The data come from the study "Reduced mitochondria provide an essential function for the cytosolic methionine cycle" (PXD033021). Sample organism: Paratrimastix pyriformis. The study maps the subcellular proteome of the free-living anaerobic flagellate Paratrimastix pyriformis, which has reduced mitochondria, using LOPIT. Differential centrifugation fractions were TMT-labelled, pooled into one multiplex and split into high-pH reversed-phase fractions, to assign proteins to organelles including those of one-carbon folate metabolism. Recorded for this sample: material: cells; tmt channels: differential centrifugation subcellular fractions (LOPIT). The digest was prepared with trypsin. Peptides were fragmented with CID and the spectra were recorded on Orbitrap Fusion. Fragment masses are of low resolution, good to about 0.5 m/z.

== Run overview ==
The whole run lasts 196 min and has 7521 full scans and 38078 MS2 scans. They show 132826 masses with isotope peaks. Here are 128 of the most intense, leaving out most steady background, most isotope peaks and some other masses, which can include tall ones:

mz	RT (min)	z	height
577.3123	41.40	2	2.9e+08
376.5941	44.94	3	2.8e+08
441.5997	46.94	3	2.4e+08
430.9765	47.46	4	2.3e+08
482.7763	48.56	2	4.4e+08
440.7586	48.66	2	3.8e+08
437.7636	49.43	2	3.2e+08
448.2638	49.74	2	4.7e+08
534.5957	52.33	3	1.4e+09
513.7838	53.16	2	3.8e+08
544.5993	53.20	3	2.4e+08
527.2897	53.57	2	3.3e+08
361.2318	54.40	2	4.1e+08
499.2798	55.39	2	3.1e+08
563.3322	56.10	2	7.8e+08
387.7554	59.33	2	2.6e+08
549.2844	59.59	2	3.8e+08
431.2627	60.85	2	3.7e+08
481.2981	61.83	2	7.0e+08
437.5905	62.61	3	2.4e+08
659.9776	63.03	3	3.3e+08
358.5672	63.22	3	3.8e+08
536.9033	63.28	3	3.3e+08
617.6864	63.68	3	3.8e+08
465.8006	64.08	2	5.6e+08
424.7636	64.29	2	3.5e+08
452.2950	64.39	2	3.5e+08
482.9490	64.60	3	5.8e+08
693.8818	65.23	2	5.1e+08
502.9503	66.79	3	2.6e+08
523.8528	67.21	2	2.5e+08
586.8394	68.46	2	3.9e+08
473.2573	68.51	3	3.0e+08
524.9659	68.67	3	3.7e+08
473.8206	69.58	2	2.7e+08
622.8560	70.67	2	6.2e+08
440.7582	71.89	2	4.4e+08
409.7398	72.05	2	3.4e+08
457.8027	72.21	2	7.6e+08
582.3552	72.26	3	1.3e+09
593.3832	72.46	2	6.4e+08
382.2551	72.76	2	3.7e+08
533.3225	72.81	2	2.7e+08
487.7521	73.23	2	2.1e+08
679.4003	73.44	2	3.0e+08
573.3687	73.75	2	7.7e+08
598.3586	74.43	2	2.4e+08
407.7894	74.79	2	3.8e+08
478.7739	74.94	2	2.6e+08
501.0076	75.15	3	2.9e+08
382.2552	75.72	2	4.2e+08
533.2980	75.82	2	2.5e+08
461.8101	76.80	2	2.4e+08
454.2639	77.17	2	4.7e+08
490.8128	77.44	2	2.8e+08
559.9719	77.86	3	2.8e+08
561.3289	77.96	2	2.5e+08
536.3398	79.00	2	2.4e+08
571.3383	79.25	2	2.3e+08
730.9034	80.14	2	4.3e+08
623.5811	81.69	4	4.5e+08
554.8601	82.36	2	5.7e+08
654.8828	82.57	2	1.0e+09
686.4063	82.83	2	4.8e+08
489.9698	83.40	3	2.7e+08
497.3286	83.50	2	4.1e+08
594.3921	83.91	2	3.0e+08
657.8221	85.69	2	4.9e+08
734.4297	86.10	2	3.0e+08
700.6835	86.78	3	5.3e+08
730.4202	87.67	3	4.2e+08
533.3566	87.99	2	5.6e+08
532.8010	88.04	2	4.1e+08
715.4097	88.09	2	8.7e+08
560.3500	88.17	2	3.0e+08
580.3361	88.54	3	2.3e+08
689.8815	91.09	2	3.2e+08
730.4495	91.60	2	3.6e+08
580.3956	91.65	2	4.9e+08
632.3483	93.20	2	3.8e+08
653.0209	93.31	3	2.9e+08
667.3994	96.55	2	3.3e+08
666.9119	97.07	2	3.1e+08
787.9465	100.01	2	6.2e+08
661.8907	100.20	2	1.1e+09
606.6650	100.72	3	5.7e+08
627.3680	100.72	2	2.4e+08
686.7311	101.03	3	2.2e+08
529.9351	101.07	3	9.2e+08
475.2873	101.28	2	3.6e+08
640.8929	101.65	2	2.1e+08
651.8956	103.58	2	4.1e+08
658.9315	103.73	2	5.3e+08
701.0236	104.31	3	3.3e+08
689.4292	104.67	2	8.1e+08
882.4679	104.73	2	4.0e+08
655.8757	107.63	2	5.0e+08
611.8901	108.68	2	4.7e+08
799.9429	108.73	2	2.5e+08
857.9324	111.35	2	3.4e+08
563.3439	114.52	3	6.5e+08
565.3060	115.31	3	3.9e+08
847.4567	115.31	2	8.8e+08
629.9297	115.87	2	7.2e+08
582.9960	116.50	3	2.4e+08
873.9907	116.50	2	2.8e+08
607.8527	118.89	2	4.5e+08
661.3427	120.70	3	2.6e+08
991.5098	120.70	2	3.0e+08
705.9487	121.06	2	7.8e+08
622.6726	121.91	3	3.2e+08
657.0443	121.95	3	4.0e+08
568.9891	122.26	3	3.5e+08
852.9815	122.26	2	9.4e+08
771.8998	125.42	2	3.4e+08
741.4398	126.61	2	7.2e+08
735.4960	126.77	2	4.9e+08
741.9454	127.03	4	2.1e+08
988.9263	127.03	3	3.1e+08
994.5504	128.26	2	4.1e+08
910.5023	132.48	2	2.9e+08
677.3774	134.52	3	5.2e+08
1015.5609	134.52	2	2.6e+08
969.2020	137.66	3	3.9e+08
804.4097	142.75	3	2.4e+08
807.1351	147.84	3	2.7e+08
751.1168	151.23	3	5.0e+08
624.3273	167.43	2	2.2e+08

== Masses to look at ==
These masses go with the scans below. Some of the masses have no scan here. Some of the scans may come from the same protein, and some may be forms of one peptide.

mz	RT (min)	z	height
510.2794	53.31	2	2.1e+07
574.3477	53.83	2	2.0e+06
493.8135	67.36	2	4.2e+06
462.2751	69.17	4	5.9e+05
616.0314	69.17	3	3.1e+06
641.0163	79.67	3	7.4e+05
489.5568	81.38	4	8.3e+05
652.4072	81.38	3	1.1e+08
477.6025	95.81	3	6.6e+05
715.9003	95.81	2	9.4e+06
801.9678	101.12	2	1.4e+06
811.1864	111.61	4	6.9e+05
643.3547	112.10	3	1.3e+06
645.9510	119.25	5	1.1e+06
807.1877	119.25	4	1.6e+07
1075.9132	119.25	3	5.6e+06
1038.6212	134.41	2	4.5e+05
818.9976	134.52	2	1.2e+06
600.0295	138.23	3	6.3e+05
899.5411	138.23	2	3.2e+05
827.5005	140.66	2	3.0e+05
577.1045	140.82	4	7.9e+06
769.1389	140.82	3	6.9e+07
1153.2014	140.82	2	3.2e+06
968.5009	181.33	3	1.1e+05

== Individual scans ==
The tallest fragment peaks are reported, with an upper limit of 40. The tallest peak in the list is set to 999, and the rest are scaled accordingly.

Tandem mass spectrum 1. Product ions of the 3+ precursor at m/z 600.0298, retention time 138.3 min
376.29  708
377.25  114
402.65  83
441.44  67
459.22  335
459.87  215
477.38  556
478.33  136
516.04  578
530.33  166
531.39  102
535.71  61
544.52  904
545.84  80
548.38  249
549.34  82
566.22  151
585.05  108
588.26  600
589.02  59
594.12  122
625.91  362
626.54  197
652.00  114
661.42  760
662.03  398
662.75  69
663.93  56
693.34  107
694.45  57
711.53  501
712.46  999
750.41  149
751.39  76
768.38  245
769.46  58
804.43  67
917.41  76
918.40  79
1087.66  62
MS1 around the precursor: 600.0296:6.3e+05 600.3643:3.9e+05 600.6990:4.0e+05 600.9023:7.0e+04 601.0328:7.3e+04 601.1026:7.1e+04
Ion assignments: 376.29 = y1, 477.38 = y2, 548.38 = y3, 711.53 = y4, 768.38 = y5, 441.44 = y6²⁺, 804.43 = b6, 402.65 = b6²⁺, 459.22 = b7²⁺, 516.04 = b8²⁺, 1087.66 = b9, 544.52 = b9²⁺, 625.91 = b10²⁺, 661.42 = b11²⁺, 530.33 = y3-H2O, 693.34 = y4-H2O, 750.41 = y5-H2O, 545.84 = y8-NH3²⁺ or y8-H2O²⁺, 594.12 = p-H2O³⁺, 377.25 = y1 13C, 478.33 = y2 13C, 549.34 = y3 13C, 769.46 = y5 13C
Top candidate: (+229.16)-SSLSSILLGYATK(+229.16)
Conf.: 99%

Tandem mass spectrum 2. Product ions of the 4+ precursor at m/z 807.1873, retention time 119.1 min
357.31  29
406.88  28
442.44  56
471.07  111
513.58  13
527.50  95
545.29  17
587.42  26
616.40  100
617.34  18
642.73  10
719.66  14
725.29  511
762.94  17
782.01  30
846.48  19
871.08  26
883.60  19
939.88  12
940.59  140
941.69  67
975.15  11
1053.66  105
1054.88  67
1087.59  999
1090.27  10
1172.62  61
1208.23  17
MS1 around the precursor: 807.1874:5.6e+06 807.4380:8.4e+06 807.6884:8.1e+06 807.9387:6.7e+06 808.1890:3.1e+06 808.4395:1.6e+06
Ion assignments: 587.42 = y11²⁺, 725.29 = y19³⁺, 782.01 = y21³⁺, 871.08 = y24³⁺, 616.40 = b4, 357.31 = b5²⁺, 406.88 = b6²⁺, 883.60 = b7, 442.44 = b7²⁺, 940.59 = b8, 471.07 = b8²⁺, 1053.66 = b9, 527.50 = b9²⁺ or b3-H2O, 617.34 = b4 13C, 941.69 = b8 13C
Top candidate: (+229.16)-MAIAPVAGIPQQQMQMQPAPVEHAVVVR
Conf.: 90%

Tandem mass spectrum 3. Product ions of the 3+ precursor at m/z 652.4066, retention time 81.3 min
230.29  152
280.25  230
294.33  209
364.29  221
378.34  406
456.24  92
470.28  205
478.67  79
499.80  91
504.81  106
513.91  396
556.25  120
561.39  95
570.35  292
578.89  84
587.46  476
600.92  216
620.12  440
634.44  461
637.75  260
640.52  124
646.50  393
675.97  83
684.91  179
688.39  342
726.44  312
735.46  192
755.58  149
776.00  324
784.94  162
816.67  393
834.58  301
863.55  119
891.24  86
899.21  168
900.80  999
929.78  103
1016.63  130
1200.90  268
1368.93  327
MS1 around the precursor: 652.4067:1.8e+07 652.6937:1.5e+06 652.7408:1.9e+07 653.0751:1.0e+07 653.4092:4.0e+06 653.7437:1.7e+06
Ion assignments: 688.39 = y6, 816.67 = y7, 929.78 = y8, 1016.63 = y9, 1200.90 = y11, 600.92 = y11²⁺, 755.58 = b3, 378.34 = b3²⁺, 470.28 = b5²⁺, 513.91 = b6²⁺, 634.44 = b8²⁺, 735.46 = b10²⁺, 784.94 = b11²⁺, 834.58 = b12²⁺, 891.24 = b13²⁺, 561.39 = b7-H2O²⁺, 776.00 = b11-H2O²⁺, 294.33 = b1²⁺ or y5²⁺, 570.35 = b7²⁺ or y5-NH3, 587.46 = y5 or b1, 675.97 = y13-H2O²⁺ or b9-H2O²⁺, 684.91 = y13²⁺ or b9²⁺, 1368.93 = y13 or b9, 646.50 = p-H2O³⁺
Top candidate: (+229.16)-K(+229.16)PAPSSLQTTVVIR
Conf.: 99%

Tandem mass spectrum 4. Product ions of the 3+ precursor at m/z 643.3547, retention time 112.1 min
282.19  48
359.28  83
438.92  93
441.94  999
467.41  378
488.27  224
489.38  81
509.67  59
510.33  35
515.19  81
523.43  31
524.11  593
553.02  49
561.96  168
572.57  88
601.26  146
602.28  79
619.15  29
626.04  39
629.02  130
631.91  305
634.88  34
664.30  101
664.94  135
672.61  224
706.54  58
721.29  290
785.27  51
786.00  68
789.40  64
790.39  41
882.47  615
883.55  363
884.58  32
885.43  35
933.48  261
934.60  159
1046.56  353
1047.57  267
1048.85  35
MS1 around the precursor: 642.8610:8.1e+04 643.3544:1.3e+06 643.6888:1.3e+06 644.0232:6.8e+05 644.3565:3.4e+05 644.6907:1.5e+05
Ion assignments: 359.28 = y3, 488.27 = y4, 601.26 = y5, 882.47 = y8, 441.94 = y8²⁺, 706.54 = b4, 438.92 = b6²⁺, 933.48 = b7, 467.41 = b7²⁺, 1046.56 = b8, 524.11 = b8²⁺, 572.57 = b9²⁺, 629.02 = b10²⁺, 664.30 = b11²⁺, 721.29 = b12²⁺, 489.38 = y4 13C, 883.55 = y8 13C, 934.60 = b7 13C, 1047.57 = b8 13C
Top candidate: (+229.16)-QNSM(+15.99)LGGLPIAIEPSR
Conf.: 99%

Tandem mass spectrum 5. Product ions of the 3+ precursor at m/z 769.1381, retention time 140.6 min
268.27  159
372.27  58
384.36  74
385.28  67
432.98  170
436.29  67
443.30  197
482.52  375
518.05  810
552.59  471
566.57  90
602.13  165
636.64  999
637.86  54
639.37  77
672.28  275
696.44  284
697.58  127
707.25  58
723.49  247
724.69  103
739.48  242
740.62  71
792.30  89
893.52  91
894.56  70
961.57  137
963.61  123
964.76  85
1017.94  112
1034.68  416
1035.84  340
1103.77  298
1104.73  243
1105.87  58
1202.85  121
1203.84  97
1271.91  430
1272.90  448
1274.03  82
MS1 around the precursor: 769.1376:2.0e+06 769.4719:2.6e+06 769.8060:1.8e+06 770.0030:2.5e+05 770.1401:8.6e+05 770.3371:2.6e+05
Ion assignments: 723.49 = y7, 893.52 = y9, 1103.77 = y11, 552.59 = y11²⁺, 1271.91 = y13, 636.64 = y13²⁺, 672.28 = y14²⁺, 372.27 = b2, 443.30 = b3, 639.37 = b5, 696.44 = b6, 384.36 = b7²⁺, 432.98 = b8²⁺, 963.61 = b9, 482.52 = b9²⁺, 1034.68 = b10, 518.05 = b10²⁺, 566.57 = b11²⁺, 1202.85 = b12, 602.13 = b12²⁺, 707.25 = b14²⁺, 792.30 = b16²⁺, 961.57 = b20²⁺, 1017.94 = b21²⁺, 739.48 = a7, 697.58 = b6 13C, 964.76 = b9 13C, 1035.84 = b10 13C, 1104.73 = y11 13C, 1203.84 = b12 13C
Top candidate: (+229.16)-AAAPVGAPVAPAPIGLPVAALPR
Conf.: 90%

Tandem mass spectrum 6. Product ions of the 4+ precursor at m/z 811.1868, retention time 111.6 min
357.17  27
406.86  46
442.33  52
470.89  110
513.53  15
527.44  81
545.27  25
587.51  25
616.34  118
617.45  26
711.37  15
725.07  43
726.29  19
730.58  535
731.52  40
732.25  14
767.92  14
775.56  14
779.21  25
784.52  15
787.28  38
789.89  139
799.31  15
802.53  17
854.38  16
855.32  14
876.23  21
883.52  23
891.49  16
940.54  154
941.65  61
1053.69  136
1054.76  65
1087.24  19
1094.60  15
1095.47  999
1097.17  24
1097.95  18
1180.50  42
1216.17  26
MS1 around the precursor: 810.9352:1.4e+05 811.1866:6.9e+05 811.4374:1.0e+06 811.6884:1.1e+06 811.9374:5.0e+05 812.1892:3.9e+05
Compared with scan 2, the neutral mass is about 16.00 Da heavier. The peaks in common include scan 2's b5²⁺, b6²⁺, b7, b7²⁺, b8, b8²⁺, b9 and y11²⁺. Moved by the same mass, divided by the ion's charge: that scan's y19³⁺ to 730.58, y21³⁺ to 787.28, y24³⁺ to 876.23.
Ion assignments: 587.51 = y11²⁺, 1095.47 = y19²⁺, 730.58 = y19³⁺, 787.28 = y21³⁺, 876.23 = y24³⁺, 545.27 = b3, 616.34 = b4, 357.17 = b5²⁺, 406.86 = b6²⁺, 883.52 = b7, 442.33 = b7²⁺, 940.54 = b8, 470.89 = b8²⁺, 1053.69 = b9, 527.44 = b9²⁺ or b3-H2O, 617.45 = b4 13C, 941.65 = b8 13C, 1054.76 = b9 13C
Top candidate: (+229.16)-MAIAPVAGIPQQQMQM(+15.99)QPAPVEHAVVVR
Conf.: 70%
Next best: (+229.16)-MAIAPVAGIPQQQM(+15.99)QMQPAPVEHAVVVR (20%)

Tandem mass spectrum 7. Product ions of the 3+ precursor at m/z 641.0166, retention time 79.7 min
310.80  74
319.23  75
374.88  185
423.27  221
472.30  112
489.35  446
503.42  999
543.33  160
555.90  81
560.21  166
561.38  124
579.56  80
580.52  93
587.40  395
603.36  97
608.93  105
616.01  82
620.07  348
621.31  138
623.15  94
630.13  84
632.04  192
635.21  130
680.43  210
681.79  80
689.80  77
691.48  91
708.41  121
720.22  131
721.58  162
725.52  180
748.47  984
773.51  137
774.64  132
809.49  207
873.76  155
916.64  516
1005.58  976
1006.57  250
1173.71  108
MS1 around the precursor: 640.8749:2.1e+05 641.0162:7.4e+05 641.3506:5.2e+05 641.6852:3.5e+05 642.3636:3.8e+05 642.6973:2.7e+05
Ion assignments: 472.30 = y4, 543.33 = y5, 680.43 = y6, 809.49 = y7, 1005.58 = y9, 503.42 = y9²⁺, 1173.71 = y11, 587.40 = y11²⁺, 489.35 = b2, 620.07 = b3, 310.80 = b3²⁺, 748.47 = b4, 374.88 = b4²⁺, 916.64 = b6, 689.80 = b10²⁺, 725.52 = b11²⁺, 603.36 = b3-NH3, 635.21 = p-H2O³⁺, 1006.57 = y9 13C
Top candidate: (+229.16)-MQMQPAPVEHAVVVR
Conf.: 99%

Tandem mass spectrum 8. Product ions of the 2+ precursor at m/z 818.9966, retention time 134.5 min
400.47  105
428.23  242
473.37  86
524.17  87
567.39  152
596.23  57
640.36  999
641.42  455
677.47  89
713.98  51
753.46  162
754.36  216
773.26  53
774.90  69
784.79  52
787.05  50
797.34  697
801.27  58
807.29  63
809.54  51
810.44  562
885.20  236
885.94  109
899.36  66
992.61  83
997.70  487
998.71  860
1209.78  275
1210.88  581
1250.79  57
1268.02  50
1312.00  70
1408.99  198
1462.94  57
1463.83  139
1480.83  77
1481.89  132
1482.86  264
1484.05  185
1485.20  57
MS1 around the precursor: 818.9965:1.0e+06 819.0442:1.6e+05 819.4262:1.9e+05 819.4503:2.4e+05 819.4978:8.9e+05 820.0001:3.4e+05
Ion assignments: 997.70 = y9, 1209.78 = y11, 428.23 = b2, 640.36 = b4, 753.46 = b5, 1250.79 = b10, 1462.94 = b12, 810.44 = p-H2O²⁺, 641.42 = b4 13C
Top candidate: (+229.16)-PTPDLPTLSVLVR
Conf.: 99%

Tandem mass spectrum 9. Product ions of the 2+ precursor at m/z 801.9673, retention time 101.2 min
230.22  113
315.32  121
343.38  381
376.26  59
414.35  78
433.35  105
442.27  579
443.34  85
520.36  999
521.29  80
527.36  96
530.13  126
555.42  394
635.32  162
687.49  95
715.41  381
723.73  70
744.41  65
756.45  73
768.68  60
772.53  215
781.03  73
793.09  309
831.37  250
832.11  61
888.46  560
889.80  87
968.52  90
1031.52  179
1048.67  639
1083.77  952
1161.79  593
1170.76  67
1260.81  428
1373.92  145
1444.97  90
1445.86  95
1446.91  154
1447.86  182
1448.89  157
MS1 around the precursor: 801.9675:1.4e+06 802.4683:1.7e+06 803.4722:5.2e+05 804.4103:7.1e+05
Ion assignments: 376.26 = y1, 433.35 = y2, 520.36 = y3, 635.32 = y4, 831.37 = y6, 888.46 = y7, 1048.67 = y8, 1161.79 = y9, 1260.81 = y10, 343.38 = b1, 442.27 = b2, 555.42 = b3, 715.41 = b4, 772.53 = b5, 968.52 = b7, 1083.77 = b8, 1170.76 = b9, 1031.52 = y8-NH3, 315.32 = a1, 414.35 = a2, 527.36 = a3, 687.49 = a4, 744.41 = a5, 793.09 = p-H2O²⁺, 443.34 = b2 13C, 521.29 = y3 13C
Top candidate: (+229.16)-LVIC(+57.02)GPVDSGK(+229.16)
Conf.: 99%

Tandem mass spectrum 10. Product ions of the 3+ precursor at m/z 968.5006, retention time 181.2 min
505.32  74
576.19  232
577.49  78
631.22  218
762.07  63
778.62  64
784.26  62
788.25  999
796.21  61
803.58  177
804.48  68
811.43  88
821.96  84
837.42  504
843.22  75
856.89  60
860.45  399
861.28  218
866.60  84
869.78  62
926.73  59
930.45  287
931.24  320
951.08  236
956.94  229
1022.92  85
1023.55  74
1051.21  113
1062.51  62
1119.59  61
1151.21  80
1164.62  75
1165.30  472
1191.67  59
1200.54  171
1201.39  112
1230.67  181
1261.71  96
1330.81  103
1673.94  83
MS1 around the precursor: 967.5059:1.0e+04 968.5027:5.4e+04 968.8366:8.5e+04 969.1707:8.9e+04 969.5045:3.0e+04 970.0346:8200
Ion assignments: 505.32 = y5, 576.19 = y6, 803.58 = y8, 860.45 = y9, 1230.67 = y12, 788.25 = b13²⁺, 1673.94 = b14, 837.42 = b14²⁺, 930.45 = b15²⁺, 1022.92 = b17²⁺, 1051.21 = b18²⁺, 1164.62 = b20²⁺, 1200.54 = b21²⁺, 956.94 = b16-H2O²⁺, 804.48 = y8 13C, 861.28 = y9 13C
Top candidate: (+229.16)-FLGSANNDLVDQAVWAIGNIAGDSAR
Conf.: 60%

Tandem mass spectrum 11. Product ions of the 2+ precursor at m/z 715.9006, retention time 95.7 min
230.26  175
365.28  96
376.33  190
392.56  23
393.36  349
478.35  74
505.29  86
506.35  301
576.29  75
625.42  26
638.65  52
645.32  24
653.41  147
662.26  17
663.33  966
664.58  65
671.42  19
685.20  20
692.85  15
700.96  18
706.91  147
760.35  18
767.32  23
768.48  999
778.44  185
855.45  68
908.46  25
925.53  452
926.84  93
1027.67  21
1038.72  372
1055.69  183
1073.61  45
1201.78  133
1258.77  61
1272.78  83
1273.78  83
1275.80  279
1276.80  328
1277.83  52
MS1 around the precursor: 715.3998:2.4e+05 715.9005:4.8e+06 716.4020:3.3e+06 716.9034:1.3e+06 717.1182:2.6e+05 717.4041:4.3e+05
Ion assignments: 376.33 = y1, 505.29 = y2, 576.29 = y3, 663.33 = y4, 778.44 = y5, 925.53 = y6, 1038.72 = y7, 393.36 = b1, 506.35 = b2, 653.41 = b3, 768.48 = b4, 855.45 = b5, 1055.69 = b7, 645.32 = y4-H2O, 760.35 = y5-H2O, 365.28 = a1, 478.35 = a2, 625.42 = a3, 1027.67 = a7, 706.91 = p-H2O²⁺
Top candidate: (+229.16)-YIFDSAEK(+229.16)
Conf.: 99%

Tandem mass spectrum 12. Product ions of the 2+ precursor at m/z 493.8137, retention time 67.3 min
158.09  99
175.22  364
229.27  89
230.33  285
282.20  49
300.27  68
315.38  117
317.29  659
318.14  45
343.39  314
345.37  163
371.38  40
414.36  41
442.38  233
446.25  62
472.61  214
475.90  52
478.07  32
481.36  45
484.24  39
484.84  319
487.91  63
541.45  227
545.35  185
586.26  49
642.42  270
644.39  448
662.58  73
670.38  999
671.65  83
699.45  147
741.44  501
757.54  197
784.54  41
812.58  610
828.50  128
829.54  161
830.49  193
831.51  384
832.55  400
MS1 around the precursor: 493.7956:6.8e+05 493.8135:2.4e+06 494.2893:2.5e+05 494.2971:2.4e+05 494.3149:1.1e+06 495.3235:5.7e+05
Ion assignments: 175.22 = y1, 317.29 = y3, 446.25 = y4, 545.35 = y5, 644.39 = y6, 343.39 = b1, 442.38 = b2, 541.45 = b3, 670.38 = b4, 741.44 = b5, 812.58 = b6, 158.09 = y1-NH3, 229.27 = y2-NH3, 300.27 = y3-NH3, 315.38 = a1, 414.36 = a2, 784.54 = a6, 484.84 = p-H2O²⁺
Top candidate: (+229.16)-LVVEAAR
Conf.: 99%

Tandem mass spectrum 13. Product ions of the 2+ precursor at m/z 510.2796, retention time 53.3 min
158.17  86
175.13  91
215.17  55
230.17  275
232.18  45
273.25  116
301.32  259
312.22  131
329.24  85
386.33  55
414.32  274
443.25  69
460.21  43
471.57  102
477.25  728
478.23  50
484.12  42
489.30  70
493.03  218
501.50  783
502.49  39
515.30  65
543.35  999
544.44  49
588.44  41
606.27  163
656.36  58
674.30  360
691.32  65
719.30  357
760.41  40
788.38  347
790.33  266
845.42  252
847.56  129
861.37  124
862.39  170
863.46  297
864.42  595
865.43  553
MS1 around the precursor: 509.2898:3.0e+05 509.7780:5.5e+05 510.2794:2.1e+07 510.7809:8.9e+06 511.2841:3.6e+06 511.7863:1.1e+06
Ion assignments: 175.13 = y1, 232.18 = y2, 477.25 = y4, 606.27 = y5, 719.30 = y6, 301.32 = b1, 414.32 = b2, 543.35 = b3, 674.30 = b4, 788.38 = b5, 845.42 = b6, 158.17 = y1-NH3, 215.17 = y2-NH3, 329.24 = y3-NH3, 460.21 = y4-NH3, 656.36 = b4-H2O, 273.25 = a1, 386.33 = a2, 515.30 = a3, 760.41 = a5, 501.50 = p-H2O²⁺, 478.23 = y4 13C, 544.44 = b3 13C
Top candidate: (+229.16)-ALEMNGR
Conf.: 99%

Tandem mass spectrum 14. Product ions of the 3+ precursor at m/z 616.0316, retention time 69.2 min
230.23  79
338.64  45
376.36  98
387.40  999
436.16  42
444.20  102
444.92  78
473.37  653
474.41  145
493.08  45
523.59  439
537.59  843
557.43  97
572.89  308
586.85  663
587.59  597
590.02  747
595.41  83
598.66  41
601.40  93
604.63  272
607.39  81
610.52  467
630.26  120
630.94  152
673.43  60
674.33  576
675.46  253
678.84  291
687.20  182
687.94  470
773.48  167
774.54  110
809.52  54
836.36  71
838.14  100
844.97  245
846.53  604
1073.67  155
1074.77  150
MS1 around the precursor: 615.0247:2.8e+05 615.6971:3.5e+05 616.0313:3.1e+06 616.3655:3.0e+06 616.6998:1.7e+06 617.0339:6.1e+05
Ion assignments: 376.36 = y1, 473.37 = y2, 674.33 = y4, 444.20 = b4²⁺, 586.85 = b6²⁺, 687.20 = b8²⁺, 387.40 = y5²⁺ or b3²⁺, 537.59 = b5²⁺ or y7²⁺, 587.59 = b1 or y3, 630.26 = y9²⁺ or b7²⁺, 773.48 = y5 or b3, 1073.67 = y7 or b5, 474.41 = y2 13C, 675.46 = y4 13C
Top candidate: (+229.16)-K(+229.16)ADNWVSNPK(+229.16)
Conf.: 99%

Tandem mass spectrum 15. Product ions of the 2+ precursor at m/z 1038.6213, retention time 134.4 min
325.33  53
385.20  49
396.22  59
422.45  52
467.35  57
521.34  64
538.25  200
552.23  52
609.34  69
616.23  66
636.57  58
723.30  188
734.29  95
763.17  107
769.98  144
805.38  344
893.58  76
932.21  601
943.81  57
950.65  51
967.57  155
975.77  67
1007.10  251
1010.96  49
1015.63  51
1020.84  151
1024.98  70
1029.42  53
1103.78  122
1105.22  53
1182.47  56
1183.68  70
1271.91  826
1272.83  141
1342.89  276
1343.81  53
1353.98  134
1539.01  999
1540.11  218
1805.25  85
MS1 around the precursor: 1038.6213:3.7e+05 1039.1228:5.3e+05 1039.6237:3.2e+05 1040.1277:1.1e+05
Against scan 5, this peptide measures about 229.16 Da lighter. Shared peaks include that scan's y7, y9, y11, y13 and y13²⁺. Moved by the same mass: that scan's b6 to 467.35, b9 to 734.29, b10 to 805.38.
Ion assignments: 385.20 = y3, 723.30 = y7, 893.58 = y9, 1103.78 = y11, 1271.91 = y13, 636.57 = y13²⁺, 1342.89 = y14, 1539.01 = y16, 769.98 = y16²⁺, 932.21 = y20²⁺, 967.57 = y21²⁺, 467.35 = b6, 538.25 = b7, 734.29 = b9, 805.38 = b10, 1183.68 = b14, 1353.98 = b16, 1805.25 = b21, 609.34 = y6-NH3, 521.34 = b7-NH3, 1272.83 = y13 13C, 1343.81 = y14 13C, 1540.11 = y16 13C
Top candidate: AAAPVGAPVAPAPIGLPVAALPR
Conf.: 99%

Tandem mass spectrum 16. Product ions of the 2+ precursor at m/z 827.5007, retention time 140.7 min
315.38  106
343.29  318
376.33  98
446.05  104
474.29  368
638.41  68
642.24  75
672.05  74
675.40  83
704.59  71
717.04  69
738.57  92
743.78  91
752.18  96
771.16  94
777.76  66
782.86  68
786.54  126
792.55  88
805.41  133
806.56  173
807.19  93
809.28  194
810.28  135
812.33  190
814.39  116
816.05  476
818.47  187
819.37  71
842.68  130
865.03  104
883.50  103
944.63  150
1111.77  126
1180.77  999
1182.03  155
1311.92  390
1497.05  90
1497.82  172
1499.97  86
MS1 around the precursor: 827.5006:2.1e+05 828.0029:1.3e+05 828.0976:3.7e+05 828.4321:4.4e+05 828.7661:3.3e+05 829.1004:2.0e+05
Ion assignments: 642.24 = y6, 812.33 = y8, 883.50 = y9, 1180.77 = y12, 1311.92 = y13, 343.29 = b1, 474.29 = b2, 842.68 = b6, 1111.77 = b9, 738.57 = y7-NH3, 315.38 = a1, 814.39 = a6, 818.47 = p-H2O²⁺
Top candidate: (+229.16)-LMPTVAGLVTGPLR
Conf.: 99%

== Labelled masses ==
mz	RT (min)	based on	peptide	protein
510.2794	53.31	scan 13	(+229.16)-ALEMNGR	Ribosome production factor 1 (A0ABQ8UI52)
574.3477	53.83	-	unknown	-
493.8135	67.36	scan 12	(+229.16)-LVVEAAR	Ribosome production factor 1 (A0ABQ8UI52)
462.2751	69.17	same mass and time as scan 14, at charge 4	(+229.16)-K(+229.16)ADNWVSNPK(+229.16)	Ribosome production factor 1 (A0ABQ8UI52)
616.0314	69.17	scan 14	(+229.16)-K(+229.16)ADNWVSNPK(+229.16)	Ribosome production factor 1 (A0ABQ8UI52)
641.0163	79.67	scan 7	(+229.16)-MQMQPAPVEHAVVVR	Ribosome production factor 1 (A0ABQ8UI52)
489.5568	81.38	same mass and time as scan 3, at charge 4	(+229.16)-K(+229.16)PAPSSLQTTVVIR	Ribosome production factor 1 (A0ABQ8UI52)
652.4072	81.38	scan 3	(+229.16)-K(+229.16)PAPSSLQTTVVIR	Ribosome production factor 1 (A0ABQ8UI52)
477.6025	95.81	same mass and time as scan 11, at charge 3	(+229.16)-YIFDSAEK(+229.16)	Ribosome production factor 1 (A0ABQ8UI52)
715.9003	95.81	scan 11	(+229.16)-YIFDSAEK(+229.16)	Ribosome production factor 1 (A0ABQ8UI52)
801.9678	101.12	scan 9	(+229.16)-LVIC(+57.02)GPVDSGK(+229.16)	Protein CLP1 homolog (A0ABQ8UU00)
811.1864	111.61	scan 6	(+229.16)-MAIAPVAGIPQQQMQM(+15.99)QPAPVEHAVVVR (site uncertain)	Ribosome production factor 1 (A0ABQ8UI52)
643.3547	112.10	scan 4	(+229.16)-QNSM(+15.99)LGGLPIAIEPSR	Ribosome production factor 1 (A0ABQ8UI52)
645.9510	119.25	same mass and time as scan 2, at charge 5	(+229.16)-MAIAPVAGIPQQQMQMQPAPVEHAVVVR	Ribosome production factor 1 (A0ABQ8UI52)
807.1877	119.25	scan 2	(+229.16)-MAIAPVAGIPQQQMQMQPAPVEHAVVVR	Ribosome production factor 1 (A0ABQ8UI52)
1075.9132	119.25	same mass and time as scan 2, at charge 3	(+229.16)-MAIAPVAGIPQQQMQMQPAPVEHAVVVR	Ribosome production factor 1 (A0ABQ8UI52)
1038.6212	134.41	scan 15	AAAPVGAPVAPAPIGLPVAALPR	Ribosome production factor 1 (A0ABQ8UI52)
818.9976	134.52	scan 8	(+229.16)-PTPDLPTLSVLVR	Ribosome production factor 1 (A0ABQ8UI52)
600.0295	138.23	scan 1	(+229.16)-SSLSSILLGYATK(+229.16)	Protein CLP1 homolog (A0ABQ8UU00)
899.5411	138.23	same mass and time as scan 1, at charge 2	(+229.16)-SSLSSILLGYATK(+229.16)	Protein CLP1 homolog (A0ABQ8UU00)
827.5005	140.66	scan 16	(+229.16)-LMPTVAGLVTGPLR	Importin subunit alpha-1a (A0ABQ8UVE2)
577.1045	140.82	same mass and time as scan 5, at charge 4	(+229.16)-AAAPVGAPVAPAPIGLPVAALPR	Ribosome production factor 1 (A0ABQ8UI52)
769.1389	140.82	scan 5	(+229.16)-AAAPVGAPVAPAPIGLPVAALPR	Ribosome production factor 1 (A0ABQ8UI52)
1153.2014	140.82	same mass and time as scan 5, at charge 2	(+229.16)-AAAPVGAPVAPAPIGLPVAALPR	Ribosome production factor 1 (A0ABQ8UI52)
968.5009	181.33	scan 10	(+229.16)-FLGSANNDLVDQAVWAIGNIAGDSAR (uncertain)	Importin subunit alpha-1a (A0ABQ8UVE2), if the peptide is right

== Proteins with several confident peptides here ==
- Scans 1 and 9: 2 peptides of Protein CLP1 homolog (PAPYR_3092, A0ABQ8UU00). These scans cover residues 126-149 of its 448 residues.
- Scans 2, 3, 4, 5, 6, 7, 8, 11, 12, 13, 14 and 15: 10 peptides of Ribosome production factor 1 (PAPYR_6219, A0ABQ8UI52). These scans cover residues 7-16, 235-242, 278-290, 347-376, 424-430, 437-443, 465-487 and 497-524 of its 1488 residues.